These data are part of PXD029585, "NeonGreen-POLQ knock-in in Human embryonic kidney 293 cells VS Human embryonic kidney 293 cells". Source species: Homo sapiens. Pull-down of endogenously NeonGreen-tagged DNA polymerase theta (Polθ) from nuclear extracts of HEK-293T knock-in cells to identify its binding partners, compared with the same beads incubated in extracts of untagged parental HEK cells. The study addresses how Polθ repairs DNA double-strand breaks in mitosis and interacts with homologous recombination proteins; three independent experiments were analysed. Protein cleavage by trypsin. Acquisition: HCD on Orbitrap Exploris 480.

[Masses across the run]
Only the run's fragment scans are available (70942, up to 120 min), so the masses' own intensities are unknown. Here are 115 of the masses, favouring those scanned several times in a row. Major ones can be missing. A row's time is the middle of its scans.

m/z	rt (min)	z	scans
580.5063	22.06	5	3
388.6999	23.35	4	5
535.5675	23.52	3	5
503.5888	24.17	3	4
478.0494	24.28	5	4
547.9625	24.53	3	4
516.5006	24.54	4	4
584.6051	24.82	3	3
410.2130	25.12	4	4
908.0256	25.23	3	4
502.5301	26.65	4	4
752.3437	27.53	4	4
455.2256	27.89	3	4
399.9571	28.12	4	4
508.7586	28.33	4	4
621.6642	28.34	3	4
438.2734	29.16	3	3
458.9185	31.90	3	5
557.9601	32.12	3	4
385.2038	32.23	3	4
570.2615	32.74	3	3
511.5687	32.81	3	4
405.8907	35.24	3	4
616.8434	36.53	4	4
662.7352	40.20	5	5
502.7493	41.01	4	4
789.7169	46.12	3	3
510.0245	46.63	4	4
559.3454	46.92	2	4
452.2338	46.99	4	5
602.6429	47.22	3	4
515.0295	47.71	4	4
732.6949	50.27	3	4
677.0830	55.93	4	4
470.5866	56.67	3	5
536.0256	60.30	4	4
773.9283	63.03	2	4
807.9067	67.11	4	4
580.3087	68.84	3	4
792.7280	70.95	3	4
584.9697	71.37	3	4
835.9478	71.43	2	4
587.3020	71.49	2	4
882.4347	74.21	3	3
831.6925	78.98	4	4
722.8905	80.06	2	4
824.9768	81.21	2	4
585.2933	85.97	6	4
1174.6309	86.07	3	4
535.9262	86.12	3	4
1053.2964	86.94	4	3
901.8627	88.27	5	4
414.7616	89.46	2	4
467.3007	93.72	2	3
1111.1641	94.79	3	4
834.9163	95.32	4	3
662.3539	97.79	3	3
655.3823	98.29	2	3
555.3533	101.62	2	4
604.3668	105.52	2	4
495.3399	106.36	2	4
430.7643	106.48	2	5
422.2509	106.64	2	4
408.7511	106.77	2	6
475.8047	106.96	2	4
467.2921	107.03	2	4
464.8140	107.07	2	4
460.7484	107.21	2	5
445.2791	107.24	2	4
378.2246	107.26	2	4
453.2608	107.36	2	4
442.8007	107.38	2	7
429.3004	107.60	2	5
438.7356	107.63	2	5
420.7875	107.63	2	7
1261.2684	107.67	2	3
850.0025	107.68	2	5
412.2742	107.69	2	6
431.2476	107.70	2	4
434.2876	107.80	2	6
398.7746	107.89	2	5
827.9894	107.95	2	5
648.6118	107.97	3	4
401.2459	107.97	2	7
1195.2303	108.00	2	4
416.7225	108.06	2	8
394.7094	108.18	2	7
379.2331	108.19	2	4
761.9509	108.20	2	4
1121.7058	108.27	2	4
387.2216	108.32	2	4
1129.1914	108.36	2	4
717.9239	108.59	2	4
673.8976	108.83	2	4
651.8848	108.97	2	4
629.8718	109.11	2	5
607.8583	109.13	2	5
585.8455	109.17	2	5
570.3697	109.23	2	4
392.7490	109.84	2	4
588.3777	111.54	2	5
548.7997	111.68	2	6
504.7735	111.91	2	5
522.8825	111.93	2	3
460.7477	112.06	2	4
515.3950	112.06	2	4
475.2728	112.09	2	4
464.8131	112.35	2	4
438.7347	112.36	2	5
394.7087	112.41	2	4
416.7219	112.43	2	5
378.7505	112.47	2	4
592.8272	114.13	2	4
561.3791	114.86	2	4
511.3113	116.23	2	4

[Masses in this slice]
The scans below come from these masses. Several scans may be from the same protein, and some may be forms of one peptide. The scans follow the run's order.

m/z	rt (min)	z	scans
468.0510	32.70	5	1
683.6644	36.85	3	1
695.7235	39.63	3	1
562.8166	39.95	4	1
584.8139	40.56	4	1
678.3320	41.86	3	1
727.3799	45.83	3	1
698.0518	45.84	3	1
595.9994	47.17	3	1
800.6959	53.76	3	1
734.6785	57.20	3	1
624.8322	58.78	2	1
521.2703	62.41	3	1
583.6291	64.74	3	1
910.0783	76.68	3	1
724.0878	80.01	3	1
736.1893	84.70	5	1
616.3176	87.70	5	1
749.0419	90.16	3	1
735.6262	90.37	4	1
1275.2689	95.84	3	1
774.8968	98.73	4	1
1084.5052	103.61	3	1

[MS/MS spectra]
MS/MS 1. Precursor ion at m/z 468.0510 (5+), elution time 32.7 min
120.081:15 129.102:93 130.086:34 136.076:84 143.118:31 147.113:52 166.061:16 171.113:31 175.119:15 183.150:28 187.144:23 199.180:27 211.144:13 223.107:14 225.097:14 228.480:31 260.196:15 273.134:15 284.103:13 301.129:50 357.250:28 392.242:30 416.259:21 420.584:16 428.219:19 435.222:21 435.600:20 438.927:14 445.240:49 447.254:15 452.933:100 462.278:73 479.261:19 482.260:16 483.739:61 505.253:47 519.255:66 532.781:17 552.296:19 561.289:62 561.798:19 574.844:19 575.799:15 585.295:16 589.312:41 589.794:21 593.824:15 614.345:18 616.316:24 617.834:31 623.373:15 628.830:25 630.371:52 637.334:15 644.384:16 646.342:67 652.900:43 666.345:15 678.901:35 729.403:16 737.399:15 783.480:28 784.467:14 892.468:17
Candidates, best first:
1. YHHRFPQALTSNTPLKPSNK (90%)
Protein: Inner nuclear membrane protein Man1 (LEMD3, Q9Y2U8)
Marked peaks: y(1)-H2O (129.102); immonium Y (136.076); b(8)(2+) (519.255); b(7)(2+) (483.739); y(1) (147.113); b(2) (301.129); y(4) (445.240); y(1)-NH3 (130.086); y(7)(2+) (392.242); a(2) (273.134); b(9)(2+) (575.799); immonium F (120.081); y(11)(2+) (593.824)

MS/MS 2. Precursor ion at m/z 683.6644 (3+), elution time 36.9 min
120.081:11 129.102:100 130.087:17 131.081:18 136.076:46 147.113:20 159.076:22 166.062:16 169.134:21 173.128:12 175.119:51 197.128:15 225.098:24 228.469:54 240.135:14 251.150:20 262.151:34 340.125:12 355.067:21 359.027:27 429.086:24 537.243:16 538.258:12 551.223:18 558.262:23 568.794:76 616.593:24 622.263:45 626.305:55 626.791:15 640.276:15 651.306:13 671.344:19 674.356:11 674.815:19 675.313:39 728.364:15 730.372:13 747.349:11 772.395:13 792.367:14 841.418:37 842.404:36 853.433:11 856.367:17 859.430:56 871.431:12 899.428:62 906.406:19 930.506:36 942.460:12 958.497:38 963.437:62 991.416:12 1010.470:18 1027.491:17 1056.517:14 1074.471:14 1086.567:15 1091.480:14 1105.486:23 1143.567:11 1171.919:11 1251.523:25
Candidates, best first:
1. SAGGRLETSVQGGGGLAM(ox)NDR (99%)
Protein: Inner nuclear membrane protein Man1 (LEMD3, Q9Y2U8)
Marked peaks: y(10)-CH4SO (899.428); y(10) (963.437); b(9) (859.430); y(1) (175.119); y(5) (622.263); b(10) (958.497); b(9)-H2O (841.418); a(10) (930.506); b(9)-NH3 (842.404); y(5)-CH4SO (558.262); b(2) (159.076); y(9) (906.406); b(7) (671.344); a(2) (131.081); y(4) (551.223); y(11)-CH4SO (1027.491); y(11)-H2O(2+) (537.243); b(11) (1086.567); y(7)-CH4SO (728.364); y(7) (792.367); y(11)-NH3 (1074.471); y(11) (1091.480); b(8) (772.395); b(19)-H2O(2+) (871.431); b(12) (1143.567)

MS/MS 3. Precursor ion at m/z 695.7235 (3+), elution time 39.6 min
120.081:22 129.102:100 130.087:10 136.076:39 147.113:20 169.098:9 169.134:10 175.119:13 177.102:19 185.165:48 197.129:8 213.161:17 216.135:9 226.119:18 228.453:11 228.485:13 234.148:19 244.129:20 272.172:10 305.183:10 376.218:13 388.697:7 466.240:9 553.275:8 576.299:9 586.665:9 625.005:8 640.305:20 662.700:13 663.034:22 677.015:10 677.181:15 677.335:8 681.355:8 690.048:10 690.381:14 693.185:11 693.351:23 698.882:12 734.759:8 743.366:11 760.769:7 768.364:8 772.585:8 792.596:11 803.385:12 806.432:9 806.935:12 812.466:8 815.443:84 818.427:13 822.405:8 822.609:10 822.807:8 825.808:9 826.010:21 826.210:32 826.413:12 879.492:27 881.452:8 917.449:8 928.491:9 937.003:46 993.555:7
Candidates, best first:
1. VLDKPSRLTEKELAEAASK (99%)
Protein: Periphilin-1 (PPHLN1, Q8NEY8)
Marked peaks: y(1)-H2O (129.102); y(15)(2+) (815.443); a(2) (185.165); y(17)(2+) (937.003); y(16)(2+) (879.492); y(18)(3+) iso1 (663.034); y(5)-H2O(2+) (244.129); y(1) (147.113); y(2) (234.148); b(2) (213.161); b(12)-NH3(2+) (690.381); y(4) (376.218); y(8) (818.427); y(18)(3+) (662.700); y(15)-NH3(2+) (806.935); y(3) (305.183); y(1)-NH3 (130.087); precursor-NH3(3+) (690.048); y(17)-NH3(2+) (928.491); y(6) (576.299); y(16)(3+) (586.665); y(2)-H2O (216.135); y(15)-H2O(2+) (806.432); y(17)(3+) (625.005); y(18)(2+) (993.555)

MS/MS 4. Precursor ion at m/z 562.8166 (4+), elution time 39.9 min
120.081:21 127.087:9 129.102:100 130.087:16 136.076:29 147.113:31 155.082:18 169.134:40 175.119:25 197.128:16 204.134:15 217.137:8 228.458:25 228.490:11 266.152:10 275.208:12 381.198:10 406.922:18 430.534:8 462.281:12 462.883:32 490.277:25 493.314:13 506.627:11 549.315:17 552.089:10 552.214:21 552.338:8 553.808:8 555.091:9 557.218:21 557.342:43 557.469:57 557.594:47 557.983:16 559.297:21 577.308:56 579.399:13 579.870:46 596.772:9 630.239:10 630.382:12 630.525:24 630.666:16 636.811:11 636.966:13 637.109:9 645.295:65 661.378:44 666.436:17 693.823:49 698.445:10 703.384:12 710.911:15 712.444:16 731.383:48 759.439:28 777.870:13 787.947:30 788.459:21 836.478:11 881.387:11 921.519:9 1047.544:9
Candidates, best first:
1. RYGLSPGPVTESTRPVYLKK (90%)
Protein: Inner nuclear membrane protein Man1 (LEMD3, Q9Y2U8)
Marked peaks: y(1)-H2O (129.102); b(5) (577.308); b(7) (731.383); y(11)(2+) (661.378); y(1) (147.113); y(14)(2+) (787.947); immonium Y (136.076); y(13)(2+) (759.439); b(4) (490.277); b(5)-H2O (559.297); a(5) (549.315); y(1)-NH3 (130.087); y(15)(3+) (557.983); y(12)(2+) (710.911); y(2) (275.208); a(7) (703.384); a(4) (462.281); y(13)(3+) (506.627); y(15)(2+) (836.478)

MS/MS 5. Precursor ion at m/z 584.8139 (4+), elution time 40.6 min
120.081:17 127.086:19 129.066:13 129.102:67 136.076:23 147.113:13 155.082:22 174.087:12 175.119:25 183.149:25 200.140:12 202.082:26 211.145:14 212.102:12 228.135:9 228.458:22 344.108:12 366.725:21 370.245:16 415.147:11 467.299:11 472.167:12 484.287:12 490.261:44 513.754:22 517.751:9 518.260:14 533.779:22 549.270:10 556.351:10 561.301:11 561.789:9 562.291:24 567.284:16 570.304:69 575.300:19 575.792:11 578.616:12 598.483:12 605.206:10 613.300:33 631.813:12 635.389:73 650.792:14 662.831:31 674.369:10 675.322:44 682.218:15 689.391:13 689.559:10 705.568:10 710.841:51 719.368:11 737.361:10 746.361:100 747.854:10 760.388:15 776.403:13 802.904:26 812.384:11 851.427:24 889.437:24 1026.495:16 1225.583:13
Candidates, best first:
1. GLKAPPAPLAASEVTNSNSAERR (99%)
Protein: Inner nuclear membrane protein Man1 (LEMD3, Q9Y2U8)
Marked peaks: y(14)(2+) (746.361); b(7) (635.389); y(13)(2+) (710.841); y(12)(2+) (675.322); y(15)(2+) (802.904); y(1) (175.119); y(16)(2+) (851.427); b(8)(2+) (366.725); b(4) (370.245); y(10)(2+) (567.284); y(11)(2+) (631.813); b(5) (467.299); y(14)-H2O(2+) (737.361); y(9)(2+) (517.751)

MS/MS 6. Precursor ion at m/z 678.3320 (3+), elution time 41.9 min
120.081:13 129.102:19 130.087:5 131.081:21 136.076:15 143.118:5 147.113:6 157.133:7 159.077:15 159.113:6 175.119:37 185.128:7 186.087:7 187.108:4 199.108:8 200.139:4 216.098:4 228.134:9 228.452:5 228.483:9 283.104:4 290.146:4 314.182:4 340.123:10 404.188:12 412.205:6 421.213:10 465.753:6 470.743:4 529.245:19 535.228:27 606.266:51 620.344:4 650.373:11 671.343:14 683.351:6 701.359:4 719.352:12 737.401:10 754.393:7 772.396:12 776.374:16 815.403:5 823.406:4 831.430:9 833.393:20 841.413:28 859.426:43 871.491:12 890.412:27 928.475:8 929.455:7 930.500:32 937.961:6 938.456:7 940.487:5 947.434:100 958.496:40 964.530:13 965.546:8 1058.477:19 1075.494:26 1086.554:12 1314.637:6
Relative to scan 2, the neutral mass is about 16.00 Da lighter. Recurring here: that scan's b(2), b(7), b(8), b(9), b(10), b(11) and y(1). Shifted by that mass: scan 2's y(4) to 535.228, y(5) to 606.266, y(7) to 776.374, y(9) to 890.412, y(10) to 947.434.
Candidates, best first:
1. SAGGRLETSVQGGGGLAMNDR (99%)
Protein: Inner nuclear membrane protein Man1 (LEMD3, Q9Y2U8)
Marked peaks: y(10) (947.434); y(5) (606.266); b(9) (859.426); b(10) (958.496); y(1) (175.119); a(10) (930.500); b(9)-H2O (841.413); y(9) (890.412); y(4) (535.228); y(11) (1075.494); a(2) (131.081); y(8) (833.393); y(11)-H2O(2+) (529.245); y(11)-NH3 (1058.477); y(7) (776.374); b(2) (159.077); b(7) (671.343); y(3) (404.188); b(11) (1086.554); y(6) (719.352); b(8) (772.396); b(9)-H2O(2+) (421.213); internal-VQ (228.134); a(9) (831.430); y(19)(2+) iso1 (938.456); internal-LA (185.128); y(19)-NH3(2+) (929.455); internal-LA-CO (157.133); internal-QG (186.087); b(15) (1314.637); internal-SV-CO (159.113); y(19)(2+) (937.961); b(18)(2+) (815.403); b(10)-H2O (940.487); internal-SV (187.108); b(3) (216.098); internal-VQ-CO (200.139); y(2) (290.146); b(10)-H2O(2+) (470.743)

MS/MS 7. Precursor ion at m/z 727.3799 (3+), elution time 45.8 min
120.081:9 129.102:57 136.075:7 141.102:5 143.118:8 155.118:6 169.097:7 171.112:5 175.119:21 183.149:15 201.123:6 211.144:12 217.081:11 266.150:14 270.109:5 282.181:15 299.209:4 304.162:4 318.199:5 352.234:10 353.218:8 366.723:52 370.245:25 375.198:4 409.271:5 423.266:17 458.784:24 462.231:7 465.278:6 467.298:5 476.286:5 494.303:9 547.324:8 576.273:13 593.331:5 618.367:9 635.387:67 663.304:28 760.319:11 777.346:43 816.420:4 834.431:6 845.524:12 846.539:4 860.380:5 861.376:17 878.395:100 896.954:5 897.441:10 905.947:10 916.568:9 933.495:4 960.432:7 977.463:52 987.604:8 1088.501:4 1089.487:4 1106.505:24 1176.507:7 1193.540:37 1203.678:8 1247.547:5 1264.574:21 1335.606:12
Relative to scan 5, this peptide measures about 156.11 Da lighter. Shared peaks include that scan's b(4), b(5), b(7), b(8)(2+) and y(1).
Candidates, best first:
1. GLKAPPAPLAASEVTNSNSAER (99%)
Protein: Inner nuclear membrane protein Man1 (LEMD3, Q9Y2U8)
Marked peaks: y(8) (878.395); b(7) (635.387); y(9) (977.463); b(8)(2+) (366.723); y(7) (777.346); y(11) (1193.540); y(6) (663.304); b(4) (370.245); y(10) (1106.505); b(10)(2+) (458.784); y(1) (175.119); y(12) (1264.574); y(8)-NH3 (861.376); b(9)(2+) (423.266); b(3)-NH3 (282.181); internal-PL-CO (183.149); internal-APP (266.150); y(5) (576.273); y(13) (1335.606); internal-PL (211.144); b(9) (845.524); y(7)-NH3 (760.319); internal-SE (217.081); b(4)-H2O (352.234); y(18)-NH3(2+) (897.441); y(18)(2+) (905.947); b(10) (916.568); b(11)(2+) (494.303); b(4)-NH3 (353.218); a(2) (143.118); b(13) (1203.678); b(11) (987.604); b(6)-NH3 (547.324); internal-AP (169.097); y(4) (462.231); y(9)-NH3 (960.432); y(11)-NH3 (1176.507); internal-VT (201.123); y(8)-H2O (860.380); internal-PPAPL (476.286); b(3)-H2O(2+) (141.102); b(7)(2+) (318.199); b(5) (467.298); b(13)-H2O(2+) (593.331); y(12)-NH3 (1247.547); b(2) (171.112); y(3) (375.198); y(10)-H2O (1088.501); b(3) (299.209); y(10)-NH3 (1089.487); y(2) (304.162)

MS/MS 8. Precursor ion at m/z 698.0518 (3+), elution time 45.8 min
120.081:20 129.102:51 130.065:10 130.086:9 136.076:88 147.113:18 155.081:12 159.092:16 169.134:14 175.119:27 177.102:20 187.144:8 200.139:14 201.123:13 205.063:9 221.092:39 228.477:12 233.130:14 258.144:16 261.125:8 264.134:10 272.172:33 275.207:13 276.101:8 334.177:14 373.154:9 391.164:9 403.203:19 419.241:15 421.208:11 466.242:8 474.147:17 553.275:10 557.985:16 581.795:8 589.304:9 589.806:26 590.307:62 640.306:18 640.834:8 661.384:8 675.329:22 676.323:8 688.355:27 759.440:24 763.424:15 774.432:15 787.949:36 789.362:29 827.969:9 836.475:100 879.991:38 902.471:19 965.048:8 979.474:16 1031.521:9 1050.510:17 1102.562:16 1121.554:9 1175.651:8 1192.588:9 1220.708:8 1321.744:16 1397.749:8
Against scan 4, this peptide measures about 156.10 Da lighter. Shared peaks include scan 4's y(1), y(2), y(11)(2+), y(13)(2+), y(14)(2+) and y(15)(2+). Moved by the same mass: that scan's b(4) to 334.177 (b(3) here), b(5) to 421.208 (b(4) here).
Candidates, best first:
1. YGLSPGPVTESTRPVYLKK (99%)
Protein: Inner nuclear membrane protein Man1 (LEMD3, Q9Y2U8)
Marked peaks: y(15)(2+) (836.475); immonium Y (136.076); y(1)-H2O (129.102); b(2) (221.092); y(16)(2+) (879.991); y(14)(2+) (787.949); y(13)(2+) (759.440); y(1) (147.113); y(11) (1321.744); internal-GLS (258.144); b(3) (334.177); y(2) (275.207); b(4) (421.208); y(1)-NH3 (130.086); y(15)-NH3(2+) (827.969); y(18)(2+) (965.048); y(10) (1220.708); y(11)(2+) (661.384)
Another precursor seems to contribute: GM(ox)AAAGNYAWVNR, charge 2, m/z 698.83; its peaks: y(1) (175.119); b(2) (205.063); b(3) (276.101); y(8) (979.474); y(9) (1050.510); y(10) (1121.554); y(11) (1192.588)

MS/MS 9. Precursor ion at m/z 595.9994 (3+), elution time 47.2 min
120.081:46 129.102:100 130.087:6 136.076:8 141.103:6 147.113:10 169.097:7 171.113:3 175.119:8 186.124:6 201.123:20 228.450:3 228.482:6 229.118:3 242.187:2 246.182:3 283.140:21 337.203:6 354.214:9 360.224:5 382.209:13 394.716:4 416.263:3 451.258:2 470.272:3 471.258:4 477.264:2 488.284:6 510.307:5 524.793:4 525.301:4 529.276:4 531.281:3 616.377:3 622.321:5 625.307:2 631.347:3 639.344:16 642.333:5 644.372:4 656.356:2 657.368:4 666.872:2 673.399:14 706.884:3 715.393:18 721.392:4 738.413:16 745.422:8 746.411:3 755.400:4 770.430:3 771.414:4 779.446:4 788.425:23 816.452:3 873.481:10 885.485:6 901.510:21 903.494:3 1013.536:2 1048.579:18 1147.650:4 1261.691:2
Candidates, best first:
1. DLKPANVFLDGKQNVK (99%)
Protein: Serine/threonine-protein kinase Nek2 (NEK2, P51955)
Marked peaks: y(1)-H2O (129.102); immonium F (120.081); y(7) (788.425); y(8) (901.510); internal-PAN (283.140); a(2) (201.123); y(9) (1048.579); y(13)(2+) (715.393); b(7) (738.413); b(6) (639.344); y(6) (673.399); internal-PANV (382.209); y(1) (147.113); internal-PA (169.097); internal-PA-CO (141.103); y(1)-NH3 (130.087); internal-GK (186.124); y(4) (488.284); b(8) (885.485); y(6)(2+) (337.203); y(3) (360.224); b(6)-NH3 (622.321); y(4)-NH3 (471.258); y(14)(2+) (779.446); y(10) (1147.650); internal-PANVF (529.276); b(7)-NH3 (721.392); y(9)(2+) (524.793); b(5) (525.301); y(7)(2+) (394.716); b(2) (229.118); y(4)-H2O (470.272); y(11)(2+) (631.347); y(2) (246.182); y(5) (616.377); y(13)-NH3(2+) (706.884); y(11) (1261.691); internal-LK (242.187); y(12)(2+) (666.872); y(8)(2+) (451.258); y(13)(3+) (477.264)

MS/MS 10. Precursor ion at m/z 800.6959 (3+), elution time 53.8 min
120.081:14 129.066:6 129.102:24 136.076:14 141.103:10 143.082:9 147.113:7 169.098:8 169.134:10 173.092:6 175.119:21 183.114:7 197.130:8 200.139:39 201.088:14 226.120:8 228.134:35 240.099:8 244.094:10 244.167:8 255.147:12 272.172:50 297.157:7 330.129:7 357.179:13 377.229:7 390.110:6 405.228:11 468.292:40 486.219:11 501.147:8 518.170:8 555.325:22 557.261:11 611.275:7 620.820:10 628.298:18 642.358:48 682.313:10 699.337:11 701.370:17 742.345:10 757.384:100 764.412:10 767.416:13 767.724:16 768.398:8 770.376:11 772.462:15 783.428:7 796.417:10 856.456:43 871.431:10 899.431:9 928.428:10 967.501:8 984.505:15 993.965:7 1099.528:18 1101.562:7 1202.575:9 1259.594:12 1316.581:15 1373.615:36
Candidates, best first:
1. NLEEAAAAEQGGGCDQVDSSPVPR (99%)
Protein: Inner nuclear membrane protein Man1 (LEMD3, Q9Y2U8)
Marked peaks: y(7) (757.384); y(2) (272.172); y(6) (642.358); y(8) (856.456); y(4) (468.292); a(2) (200.139); y(14) (1373.615); b(2) (228.134); y(5) (555.325); y(1) (175.119); b(6) (628.298); y(10) (1099.528); y(9) (984.505); y(13) (1316.581); internal-EA (201.088); b(3) (357.179); y(2)-NH3 (255.147); b(7) (699.337); b(8) (770.376); b(4) (486.219); b(5) (557.261); b(7)-NH3 (682.313); internal-PV-CO (169.134); y(15)-H2O(2+) (742.345); internal-DQ (244.094); internal-AA (143.082); y(9)-NH3 (967.501); internal-PV (197.130); b(6)-NH3 (611.275); internal-EEA (330.129); internal-EA-CO (173.092)

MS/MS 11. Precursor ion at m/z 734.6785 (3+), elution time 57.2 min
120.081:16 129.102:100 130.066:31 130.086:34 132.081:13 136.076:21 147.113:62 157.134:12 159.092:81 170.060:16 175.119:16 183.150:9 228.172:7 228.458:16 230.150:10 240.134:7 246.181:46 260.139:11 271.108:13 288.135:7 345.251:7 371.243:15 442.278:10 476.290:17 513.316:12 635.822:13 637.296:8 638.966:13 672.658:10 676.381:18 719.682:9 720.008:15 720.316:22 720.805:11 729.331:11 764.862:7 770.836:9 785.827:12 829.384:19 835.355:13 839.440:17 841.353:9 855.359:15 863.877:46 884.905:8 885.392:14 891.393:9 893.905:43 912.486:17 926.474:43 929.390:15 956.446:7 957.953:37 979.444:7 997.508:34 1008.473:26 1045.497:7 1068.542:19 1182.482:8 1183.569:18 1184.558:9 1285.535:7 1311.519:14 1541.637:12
Candidates, best first:
1. WTKEEEETRQMYDMVVK (99%)
Protein: Inner nuclear membrane protein Man1 (LEMD3, Q9Y2U8)
Marked peaks: y(1)-H2O (129.102); immonium W (159.092); y(1) (147.113); b(13)(2+) (863.877); y(2) (246.181); y(14)(2+) (893.905); y(15)(2+) (957.953); y(1)-NH3 (130.086); y(16)(2+) (1008.473); immonium Y (136.076); y(13)(2+) (829.384); y(4) (476.290); b(14)(2+) (929.390); b(13)-NH3(2+) (855.359); y(14)-NH3(2+) (885.392); y(10)(2+) (635.822); a(2) (260.139); y(16)(3+) (672.658); internal-TK (230.150); y(14)-H2O(2+) (884.905); b(2) (288.135); y(2)-H2O (228.172); y(12)(2+) (764.862); y(3) (345.251)

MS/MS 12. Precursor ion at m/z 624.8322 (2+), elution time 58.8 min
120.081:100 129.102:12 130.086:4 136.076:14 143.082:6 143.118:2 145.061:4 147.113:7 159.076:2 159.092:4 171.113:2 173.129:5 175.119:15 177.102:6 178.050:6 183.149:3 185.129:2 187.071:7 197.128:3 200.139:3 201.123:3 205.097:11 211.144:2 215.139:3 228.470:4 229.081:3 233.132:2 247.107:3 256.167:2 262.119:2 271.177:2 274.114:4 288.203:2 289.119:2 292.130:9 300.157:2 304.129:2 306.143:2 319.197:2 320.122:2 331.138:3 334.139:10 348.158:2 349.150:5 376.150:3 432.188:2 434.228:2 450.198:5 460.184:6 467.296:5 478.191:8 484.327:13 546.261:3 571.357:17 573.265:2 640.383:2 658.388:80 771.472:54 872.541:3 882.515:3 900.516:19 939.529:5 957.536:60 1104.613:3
Candidates, best first:
1. SGFGEISSPVIR (99%)
Protein: Nuclear pore complex protein Nup107 (NUP107, P57740)
Marked peaks: immonium F (120.081); y(6) (658.388); y(9) (957.536); y(7) (771.472); y(8) (900.516); y(5) (571.357); y(1) (175.119); y(4) (484.327); internal-GF (205.097); internal-FGE (334.139); b(3) (292.130); b(5) (478.191); internal-GE (187.071); b(5)-H2O (460.184); internal-GF-CO (177.102); b(4) (349.150); internal-IS-CO (173.129); y(4)-NH3 (467.296); y(9)-H2O (939.529); a(5) (450.198); b(2) (145.061); internal-IS (201.123); internal-PV (197.128); y(10) (1104.613); b(4)-H2O (331.138); internal-GFG (262.119); y(2)-NH3 (271.177); internal-GEI (300.157); y(2) (288.203); y(6)-H2O (640.383); internal-GE-CO (159.076); b(6)-H2O (573.265)

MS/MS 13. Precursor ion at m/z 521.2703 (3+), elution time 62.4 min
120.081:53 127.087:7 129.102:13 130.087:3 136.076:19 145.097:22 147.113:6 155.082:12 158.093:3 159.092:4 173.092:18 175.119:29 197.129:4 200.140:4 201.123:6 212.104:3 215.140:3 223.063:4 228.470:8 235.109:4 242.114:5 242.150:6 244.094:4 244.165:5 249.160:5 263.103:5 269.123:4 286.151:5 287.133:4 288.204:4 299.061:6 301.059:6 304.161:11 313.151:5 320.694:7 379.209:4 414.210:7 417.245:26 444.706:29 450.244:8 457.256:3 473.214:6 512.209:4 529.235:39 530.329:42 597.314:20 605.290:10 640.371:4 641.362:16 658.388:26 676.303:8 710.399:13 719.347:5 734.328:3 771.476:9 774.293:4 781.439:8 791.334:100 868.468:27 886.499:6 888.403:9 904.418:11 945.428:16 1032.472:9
Candidates, best first:
1. (ac)-DRSGFGEISSPVIR (45%)
2. other (55%)
Protein: Nuclear pore complex protein Nup107 (NUP107, P57740), if the peptide is right
Marked peaks: b(7) (791.334); immonium F (120.081); y(1) (175.119); y(6) (658.388); y(6)-NH3 (641.362); b(8) (904.418); y(7) (771.476); y(6)-H2O(2+) (320.694); a(2) (286.151); y(6)-H2O (640.371); y(2) (288.204); y(1)-NH3 (158.093)

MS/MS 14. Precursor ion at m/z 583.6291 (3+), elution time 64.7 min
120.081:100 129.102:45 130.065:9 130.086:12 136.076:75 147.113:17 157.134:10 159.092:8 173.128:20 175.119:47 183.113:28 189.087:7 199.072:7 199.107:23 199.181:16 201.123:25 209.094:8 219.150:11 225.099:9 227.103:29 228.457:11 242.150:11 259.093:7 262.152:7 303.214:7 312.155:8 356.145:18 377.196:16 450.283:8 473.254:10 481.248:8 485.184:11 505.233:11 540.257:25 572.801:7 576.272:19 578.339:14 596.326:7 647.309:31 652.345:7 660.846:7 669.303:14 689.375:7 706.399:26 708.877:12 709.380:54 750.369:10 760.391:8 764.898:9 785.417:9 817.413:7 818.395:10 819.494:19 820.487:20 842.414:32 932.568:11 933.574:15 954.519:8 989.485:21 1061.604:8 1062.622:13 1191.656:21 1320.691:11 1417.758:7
Candidates, best first:
1. VWDRAVDFLAANESR (99%)
Protein: Inner nuclear membrane protein Man1 (LEMD3, Q9Y2U8)
Marked peaks: immonium F (120.081); b(6)-H2O (709.380); y(1) (175.119); b(7) (842.414); y(6) (647.309); b(4)-NH3 (540.257); b(8) (989.485); y(5) (576.272); y(4) (505.233); immonium W (159.092); y(7) (760.391); y(2) (262.152)
Another precursor seems to contribute: LSEPEEELLQQFKR, charge 3, m/z 582.64; its peaks: b(2) (201.123); y(2) (303.214); y(3) (450.283); y(4) (578.339); y(5) (706.399); y(7) (932.568); y(8) (1061.604)

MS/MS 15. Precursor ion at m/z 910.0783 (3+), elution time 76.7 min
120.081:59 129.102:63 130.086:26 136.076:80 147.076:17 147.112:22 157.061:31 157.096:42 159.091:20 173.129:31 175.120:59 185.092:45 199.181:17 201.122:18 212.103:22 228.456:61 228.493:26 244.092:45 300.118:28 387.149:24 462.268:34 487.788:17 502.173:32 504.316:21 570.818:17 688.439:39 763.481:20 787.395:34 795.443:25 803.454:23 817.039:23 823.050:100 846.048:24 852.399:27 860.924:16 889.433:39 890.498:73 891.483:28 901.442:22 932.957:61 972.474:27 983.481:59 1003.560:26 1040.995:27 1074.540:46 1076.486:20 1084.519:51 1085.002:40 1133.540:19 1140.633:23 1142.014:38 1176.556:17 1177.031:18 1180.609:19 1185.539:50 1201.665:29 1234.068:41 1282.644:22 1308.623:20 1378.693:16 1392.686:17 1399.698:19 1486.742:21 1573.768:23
Candidates, best first:
1. SSSPSDSDTSGFSSGSDHLSDLISSLR (99%)
Protein: Cytoplasmic polyadenylation element-binding protein 1 (CPEB1, Q9BZB8)
Marked peaks: y(24)(3+) (823.050); y(8) (890.498); y(18)(2+) (932.957); y(19)(2+) (983.481); y(1) (175.120); immonium F (120.081); y(21)(2+) (1084.519); y(23)(2+) (1185.539); internal-SP (185.092); b(3)-H2O (244.092); internal-SP-CO (157.096); y(24)(2+) (1234.068); y(6) (688.439); y(17)(2+) (889.433); y(22)(2+) (1142.014); y(15)(2+) (787.395); y(4) (462.268); b(2)-H2O (157.061); internal-LS-CO (173.129); internal-PSD (300.118); y(16)-NH3(2+) (852.399); y(20)(2+) (1040.995); y(9) (1003.560); internal-SPSD (387.149); y(10) (1140.633); y(7) (803.454); y(15) (1573.768); y(14) (1486.742); y(13) (1399.698); y(23)-NH3(2+) (1177.031); internal-LS (201.122); y(10)(2+) (570.818); a(2) (147.076); y(23)-H2O(2+) (1176.556); y(16)(2+) (860.924)

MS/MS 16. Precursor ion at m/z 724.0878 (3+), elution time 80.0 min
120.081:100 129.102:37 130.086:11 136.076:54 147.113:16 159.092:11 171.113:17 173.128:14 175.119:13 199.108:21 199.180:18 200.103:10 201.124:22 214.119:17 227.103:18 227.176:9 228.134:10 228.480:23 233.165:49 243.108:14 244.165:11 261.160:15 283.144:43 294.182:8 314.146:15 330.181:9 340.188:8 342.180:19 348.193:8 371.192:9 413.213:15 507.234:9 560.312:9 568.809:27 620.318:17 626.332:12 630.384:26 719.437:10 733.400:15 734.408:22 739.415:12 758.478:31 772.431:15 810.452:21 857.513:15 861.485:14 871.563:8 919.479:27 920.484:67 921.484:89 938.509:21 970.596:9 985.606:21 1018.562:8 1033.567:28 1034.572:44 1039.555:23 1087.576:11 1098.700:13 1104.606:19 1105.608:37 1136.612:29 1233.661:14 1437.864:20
Candidates, best first:
1. FLSLASNPELLNLPSSVIKK (90%)
Protein: Serine/threonine-protein kinase Nek2 (NEK2, P51955)
Marked peaks: immonium F (120.081); a(2) (233.165); y(1)-H2O (129.102); y(7) (758.478); y(9) (985.606); y(13) (1437.864); y(1) (147.113); b(2) (261.160); y(10) (1098.700); y(1)-NH3 (130.086); y(13)(2+) (719.437); internal-PSSV (371.192); b(3)-H2O (330.181); y(8) (871.563); internal-PEL (340.188); b(3) (348.193)
Another precursor seems to contribute: VNQAIWLLCTGAR, charge 2, m/z 722.89; its peaks: y(1) (175.119); b(2) (214.119); b(3) (342.180); b(4) (413.213); y(5) (507.234); y(6) (620.318); y(7) (733.400); y(8) (919.479)

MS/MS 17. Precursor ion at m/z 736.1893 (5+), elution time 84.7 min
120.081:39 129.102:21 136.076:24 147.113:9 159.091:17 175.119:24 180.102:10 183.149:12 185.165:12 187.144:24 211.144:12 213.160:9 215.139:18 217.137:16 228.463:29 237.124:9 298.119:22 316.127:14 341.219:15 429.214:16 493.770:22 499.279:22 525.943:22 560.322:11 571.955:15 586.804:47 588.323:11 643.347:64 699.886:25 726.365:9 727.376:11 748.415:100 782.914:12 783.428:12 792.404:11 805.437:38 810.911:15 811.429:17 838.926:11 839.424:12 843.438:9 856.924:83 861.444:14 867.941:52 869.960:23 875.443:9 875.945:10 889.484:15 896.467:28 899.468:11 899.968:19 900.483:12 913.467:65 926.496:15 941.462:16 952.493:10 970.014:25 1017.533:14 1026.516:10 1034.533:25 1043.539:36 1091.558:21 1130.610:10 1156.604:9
Candidates, best first:
1. MLNLKDYHRPSVEEILENPLIADLVADEQRR (90%)
Protein: Serine/threonine-protein kinase Nek2 (NEK2, P51955)
Marked peaks: y(13)(2+) (748.415); b(14)(2+) (856.924); b(15)(2+) (913.467); y(11)(2+) (643.347); y(10)(2+) (586.804); y(14)(2+) (805.437); b(17)(2+) (1034.533); y(12)(2+) (699.886); b(16)(2+) (970.014); y(1) (175.119); immonium Y (136.076); y(15)(2+) (869.960); y(13)(3+) (499.279); y(8)(2+) (493.770); b(18)(2+) (1091.558); a(2) (217.137); internal-LNL (341.219); y(16)(2+) (926.496); y(15)-NH3(2+) (861.444); internal-LV-CO (185.165); internal-PL-CO (183.149); internal-PL (211.144); y(4) (588.323); b(13)(2+) (792.404); y(26)(3+) (1026.516); internal-LV (213.160)

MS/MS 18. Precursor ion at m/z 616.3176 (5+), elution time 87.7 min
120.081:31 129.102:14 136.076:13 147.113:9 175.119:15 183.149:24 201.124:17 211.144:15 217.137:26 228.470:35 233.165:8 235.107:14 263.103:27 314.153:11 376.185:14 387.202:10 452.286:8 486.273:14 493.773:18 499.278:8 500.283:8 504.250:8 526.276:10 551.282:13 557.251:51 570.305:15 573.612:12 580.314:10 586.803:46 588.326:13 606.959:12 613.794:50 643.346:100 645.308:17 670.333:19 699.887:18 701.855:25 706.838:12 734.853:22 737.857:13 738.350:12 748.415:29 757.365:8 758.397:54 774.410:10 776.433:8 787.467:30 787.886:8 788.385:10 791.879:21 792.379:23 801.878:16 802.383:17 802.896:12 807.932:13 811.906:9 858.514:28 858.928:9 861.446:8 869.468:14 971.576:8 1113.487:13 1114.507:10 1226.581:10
Against scan 17, the neutral mass is about 599.36 Da lighter. Shared peaks include scan 17's y(1), y(4), y(8)(2+), y(10)(2+), y(11)(2+), y(12)(2+), y(13)(2+) and y(13)(3+). Moved by the same mass, divided by the ion's charge: scan 17's b(14)(2+) to 557.251 (b(9)(2+) here), b(15)(2+) to 613.794 (b(10)(2+) here), b(16)(2+) to 670.333 (b(11)(2+) here), b(17)(2+) to 734.853 (b(12)(2+) here), b(18)(2+) to 791.879 (b(13)(2+) here).
Candidates, best first:
1. DYHRPSVEEILENPLIADLVADEQRR (90%)
Protein: Serine/threonine-protein kinase Nek2 (NEK2, P51955)
Marked peaks: y(11)(2+) (643.346); b(9)(2+) (557.251); b(10)(2+) (613.794); y(10)(2+) (586.803); y(13)(2+) (748.415); internal-PL-CO (183.149); b(13)(2+) iso1 (792.379); b(12)(2+) (734.853); b(13)(2+) (791.879); b(11)(2+) (670.333); y(12)(2+) (699.887); y(8)(2+) (493.773); internal-PL (211.144); y(1) (175.119); y(4)-H2O (570.305); b(9) (1113.487); immonium Y (136.076); y(9)(2+) (551.282); y(4) (588.326); b(10) (1226.581); y(13)(3+) (499.278); y(6)-NH3 (757.365); y(15)-NH3(2+) (861.446)

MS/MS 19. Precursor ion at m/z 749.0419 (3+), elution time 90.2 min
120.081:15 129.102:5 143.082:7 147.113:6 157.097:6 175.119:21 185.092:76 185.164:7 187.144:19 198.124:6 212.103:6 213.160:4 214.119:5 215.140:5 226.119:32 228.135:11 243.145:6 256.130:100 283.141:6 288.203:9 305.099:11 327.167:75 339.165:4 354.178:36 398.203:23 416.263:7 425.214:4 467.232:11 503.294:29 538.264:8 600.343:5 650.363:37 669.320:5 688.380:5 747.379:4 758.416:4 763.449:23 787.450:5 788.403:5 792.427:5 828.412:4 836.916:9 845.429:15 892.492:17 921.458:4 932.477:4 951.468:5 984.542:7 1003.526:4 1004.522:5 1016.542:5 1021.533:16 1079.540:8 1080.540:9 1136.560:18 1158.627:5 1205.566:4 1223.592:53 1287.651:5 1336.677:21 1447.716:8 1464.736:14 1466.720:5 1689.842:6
Candidates, best first:
1. (ac)-AAAAASAPQQLSDEELFSQLR (99%)
Protein: Inner nuclear membrane protein Man1 (LEMD3, Q9Y2U8)
Marked peaks: b(3) (256.130); b(2) (185.092); b(4) (327.167); y(10) (1223.592); y(5) (650.363); internal-PQQ (354.178); internal-PQ (226.119); y(4) (503.294); y(6) (763.449); b(5) (398.203); y(11) (1336.677); y(1) (175.119); y(9) (1136.560); y(7) (892.492); y(8) (1021.533); immonium F (120.081); y(14)(2+) (845.429); y(12) (1464.736); a(3) (228.135); y(2) (288.203); y(14)-NH3(2+) (836.916); y(12)-NH3 (1447.716); b(7)-H2O (538.264); internal-AA (143.082); y(3) (416.263); y(4)-H2O(2+) (243.145); a(2) (157.097); internal-PQ-CO (198.124); y(14) (1689.842); internal-PQQLSD (669.320); internal-AAA (214.119); y(17)-NH3(2+) (951.468); b(11)-H2O (1004.522); internal-APQQ (425.214); y(8)-H2O (1003.526)

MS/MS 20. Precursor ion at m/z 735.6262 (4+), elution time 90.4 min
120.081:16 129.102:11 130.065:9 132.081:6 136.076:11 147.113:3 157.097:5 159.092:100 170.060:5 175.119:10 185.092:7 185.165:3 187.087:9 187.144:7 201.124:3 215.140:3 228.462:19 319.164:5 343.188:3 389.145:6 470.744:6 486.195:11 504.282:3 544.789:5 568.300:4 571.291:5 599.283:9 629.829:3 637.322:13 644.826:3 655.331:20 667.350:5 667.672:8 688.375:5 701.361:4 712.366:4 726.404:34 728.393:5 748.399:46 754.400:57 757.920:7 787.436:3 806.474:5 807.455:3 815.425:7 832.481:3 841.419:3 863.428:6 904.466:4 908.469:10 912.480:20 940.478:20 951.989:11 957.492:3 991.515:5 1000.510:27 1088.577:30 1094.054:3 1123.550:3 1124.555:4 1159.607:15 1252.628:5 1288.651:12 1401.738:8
Candidates, best first:
1. RWPGASVWPSWDLLEAPKDPFSIER (99%)
Protein: Cytoplasmic polyadenylation element-binding protein 1 (CPEB1, Q9BZB8)
Marked peaks: immonium W (159.092); b(7) (754.400); y(6) (748.399); a(7) (726.404); y(9) (1088.577); y(17)(2+) (1000.510); b(6) (655.331); b(8) (940.478); a(8) (912.480); immonium F (120.081); y(10) (1159.607); b(6)-H2O (637.322); y(11) (1288.651); y(16)(2+) (951.989); internal-PSWD (486.195); y(1) (175.119); y(15)(2+) (908.469); internal-PSWDL (599.283); y(12) (1401.738); internal-PS (185.092); y(13)(2+) (757.920); y(14)(2+) (815.425); internal-SWD (389.145); b(8)(2+) (470.744); y(7) (863.428); y(17)(3+) (667.350); y(8) (991.515); internal-PS-CO (157.097); y(9)(2+) (544.789); b(6)-H2O(2+) (319.164); internal-PSWDLL (712.366); b(5) (568.300); b(10) (1124.555); b(2) (343.188); y(11)(2+) (644.826); internal-SI (201.124); y(4) (504.282)

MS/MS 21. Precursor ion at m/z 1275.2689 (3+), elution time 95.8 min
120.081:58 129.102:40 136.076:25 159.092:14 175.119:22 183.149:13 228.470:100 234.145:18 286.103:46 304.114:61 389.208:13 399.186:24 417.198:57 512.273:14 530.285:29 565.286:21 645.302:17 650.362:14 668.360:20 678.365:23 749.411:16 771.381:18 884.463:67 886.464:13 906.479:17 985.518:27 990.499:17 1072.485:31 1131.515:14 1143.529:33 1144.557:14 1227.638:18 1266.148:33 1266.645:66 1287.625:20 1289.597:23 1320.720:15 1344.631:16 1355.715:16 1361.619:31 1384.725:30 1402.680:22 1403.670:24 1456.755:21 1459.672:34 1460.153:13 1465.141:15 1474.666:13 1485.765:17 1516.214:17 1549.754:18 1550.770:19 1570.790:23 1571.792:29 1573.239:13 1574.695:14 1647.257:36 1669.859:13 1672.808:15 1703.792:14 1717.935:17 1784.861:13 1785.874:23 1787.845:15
Candidates, best first:
1. SSELLFDLTQ(deam)DTGLSHYQGGPTLSMAGMSESSFLSK via the M+1 peak (60%)
2. SSELLFDLTQDTGLSHYQ(deam)GGPTLSMAGMSESSFLSK via the M+1 peak (20%)
3. SSELLFDLTQDTGLSHYQGGPTLSMAGMSESSFLSK via the M+2 peak (10%)
A deamidated peptide is hard to tell from a heavier isotope of the unmodified one.
Protein: Zinc finger protein 280D (ZNF280D, Q6N043)
Marked peaks for the first candidate: b(3) (304.114); immonium F (120.081); b(4) (417.198); b(3)-H2O (286.103); y(1)-H2O (129.102); y(31)(2+) (1647.257); y(28)(2+) (1459.672); y(11) (1143.529); y(13) (1361.619); y(10) (1072.485); b(5) (530.285); immonium Y (136.076); b(4)-H2O (399.186); y(6) (668.360); y(2) (234.145); y(29)(2+) (1516.214); y(26)(2+) (1344.631); y(16) (1672.808); y(32)(2+) (1703.792); y(6)-H2O (650.362); b(5)-H2O (512.273); y(14) (1474.666)

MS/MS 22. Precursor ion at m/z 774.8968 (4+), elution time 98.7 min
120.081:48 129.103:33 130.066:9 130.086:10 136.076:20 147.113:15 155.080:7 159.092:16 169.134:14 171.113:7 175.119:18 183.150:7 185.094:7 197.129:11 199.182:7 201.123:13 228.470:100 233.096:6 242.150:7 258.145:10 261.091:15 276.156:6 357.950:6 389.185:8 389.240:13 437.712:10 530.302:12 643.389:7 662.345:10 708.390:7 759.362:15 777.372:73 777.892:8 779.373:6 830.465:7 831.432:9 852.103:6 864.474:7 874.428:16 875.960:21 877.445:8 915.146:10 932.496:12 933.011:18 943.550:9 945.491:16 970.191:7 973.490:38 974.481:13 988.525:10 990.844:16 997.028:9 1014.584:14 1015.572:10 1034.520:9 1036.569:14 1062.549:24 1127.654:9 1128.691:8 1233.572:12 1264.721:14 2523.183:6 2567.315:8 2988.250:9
Candidates, best first:
1. IRNMFDPVMEIGDQWHLAIQEAILEK (99%)
Protein: Inner nuclear membrane protein Man1 (LEMD3, Q9Y2U8)
Marked peaks: b(6) (777.372); immonium F (120.081); b(8) (973.490); y(1)-H2O (129.103); y(18)(2+) (1062.549); y(15)(2+) (875.960); immonium W (159.092); b(7) (874.428); b(6)-H2O (759.362); internal-ME (261.091); y(1) (147.113); y(11) (1264.721); y(9) (1014.584); internal-PV-CO (169.134); y(3) (389.240); y(16)(2+) (932.496); b(10) (1233.572); internal-PV (197.129); y(1)-NH3 (130.086); y(17)-NH3(2+) (988.525); b(4)(2+) (258.145); b(7)(2+) (437.712); b(5) (662.345); y(10) (1127.654); y(8) (943.550); y(17)(2+) (997.028); y(2)-NH3(2+) (130.066); b(6)(2+) (389.185); y(7) (830.465); internal-IQ (242.150); internal-IG (171.113); internal-ME-CO (233.096); y(2) (276.156)

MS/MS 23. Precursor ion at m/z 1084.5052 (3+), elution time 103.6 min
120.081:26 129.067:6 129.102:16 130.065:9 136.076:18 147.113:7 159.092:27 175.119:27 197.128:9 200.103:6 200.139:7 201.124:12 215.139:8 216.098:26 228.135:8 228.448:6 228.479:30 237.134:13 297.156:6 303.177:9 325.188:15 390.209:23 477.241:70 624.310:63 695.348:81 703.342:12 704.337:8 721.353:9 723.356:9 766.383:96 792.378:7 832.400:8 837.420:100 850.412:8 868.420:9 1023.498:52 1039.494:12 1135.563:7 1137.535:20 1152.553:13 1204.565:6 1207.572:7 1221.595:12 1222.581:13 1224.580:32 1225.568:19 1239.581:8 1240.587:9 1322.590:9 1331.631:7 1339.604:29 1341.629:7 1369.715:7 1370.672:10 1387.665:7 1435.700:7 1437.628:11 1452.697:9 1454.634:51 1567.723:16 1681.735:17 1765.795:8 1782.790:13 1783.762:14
Candidates, best first:
1. LTQSSGFFGNLSMVTNLDDSNWAAAFSSQR (99%)
Protein: Nuclear pore complex protein Nup107 (NUP107, P57740)
Marked peaks: y(8) (837.420); y(7) (766.383); y(6) (695.348); y(4) (477.241); y(5) (624.310); y(9) (1023.498); y(13) (1454.634); y(11) (1224.580); y(12) (1339.604); y(1) (175.119); immonium W (159.092); immonium F (120.081); internal-QS (216.098); y(3) (390.209); y(10) (1137.535); y(15) (1681.735); y(14) (1567.723); b(3)-H2O (325.188); b(11) (1152.553); y(16) (1782.790); b(12)-NH3 (1222.581); b(10) (1039.494); b(12)-H2O (1221.595); internal-LS (201.124); b(7)-H2O (703.342); y(2) (303.177); b(8) (868.420); b(7) (721.353); b(2)-H2O (197.128); b(14)-NH3 (1452.697); y(12)-NH3 (1322.590); internal-NL (228.135); y(16)-NH3 (1765.795); b(2) (215.139); b(8)-H2O (850.412); internal-NL-CO (200.139)

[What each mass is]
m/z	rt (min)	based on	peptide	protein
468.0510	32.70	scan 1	YHHRFPQALTSNTPLKPSNK	LEMD3
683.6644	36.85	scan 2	SAGGRLETSVQGGGGLAM(ox)NDR	LEMD3
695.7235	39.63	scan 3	VLDKPSRLTEKELAEAASK	PPHLN1
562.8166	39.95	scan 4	RYGLSPGPVTESTRPVYLKK	LEMD3
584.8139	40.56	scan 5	GLKAPPAPLAASEVTNSNSAERR	LEMD3
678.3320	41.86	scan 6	SAGGRLETSVQGGGGLAMNDR	LEMD3
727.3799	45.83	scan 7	GLKAPPAPLAASEVTNSNSAER	LEMD3
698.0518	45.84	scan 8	YGLSPGPVTESTRPVYLKK	LEMD3
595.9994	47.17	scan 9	DLKPANVFLDGKQNVK	NEK2
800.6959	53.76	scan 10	NLEEAAAAEQGGGCDQVDSSPVPR	LEMD3
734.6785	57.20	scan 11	WTKEEEETRQMYDMVVK	LEMD3
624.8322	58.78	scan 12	SGFGEISSPVIR	NUP107
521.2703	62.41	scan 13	(ac)-DRSGFGEISSPVIR (only a guess)	NUP107, if the peptide is right
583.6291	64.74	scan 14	VWDRAVDFLAANESR	LEMD3
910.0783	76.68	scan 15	SSSPSDSDTSGFSSGSDHLSDLISSLR	CPEB1
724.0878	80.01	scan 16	FLSLASNPELLNLPSSVIKK	NEK2
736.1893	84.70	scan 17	MLNLKDYHRPSVEEILENPLIADLVADEQRR	NEK2
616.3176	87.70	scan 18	DYHRPSVEEILENPLIADLVADEQRR	NEK2
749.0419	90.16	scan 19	(ac)-AAAAASAPQQLSDEELFSQLR	LEMD3
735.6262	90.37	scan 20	RWPGASVWPSWDLLEAPKDPFSIER	CPEB1
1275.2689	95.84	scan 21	SSELLFDLTQ(deam)DTGLSHYQGGPTLSMAGMSESSFLSK via the M+1 peak (uncertain)	ZNF280D
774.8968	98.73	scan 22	IRNMFDPVMEIGDQWHLAIQEAILEK	LEMD3
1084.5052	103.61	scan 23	LTQSSGFFGNLSMVTNLDDSNWAAAFSSQR	NUP107

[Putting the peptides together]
- Scans 1, 2, 4, 5, 6, 7, 8, 10, 11, 14, 19 and 22: 11 peptides of Inner nuclear membrane protein Man1 (LEMD3, Q9Y2U8). These scans cover residues 2-42, 169-191, 301-321, 333-356, 656-672, 715-729, 788-813 and 871-890 of its 911 residues.
- Scans 9, 16, 17 and 18: 4 peptides of Serine/threonine-protein kinase Nek2 (NEK2, P51955). These scans cover residues 141-156, 251-281 and 363-382 of its 445 residues.
- Scans 12 and 23: 2 peptides of Nuclear pore complex protein Nup107 (NUP107, P57740). These scans cover residues 4-15 and 89-118 of its 925 residues. Scan 13 may belong here too.
- Scans 15 and 20: 2 peptides of Cytoplasmic polyadenylation element-binding protein 1 (CPEB1, Q9BZB8). These scans cover residues 180-206 and 253-277 of its 566 residues.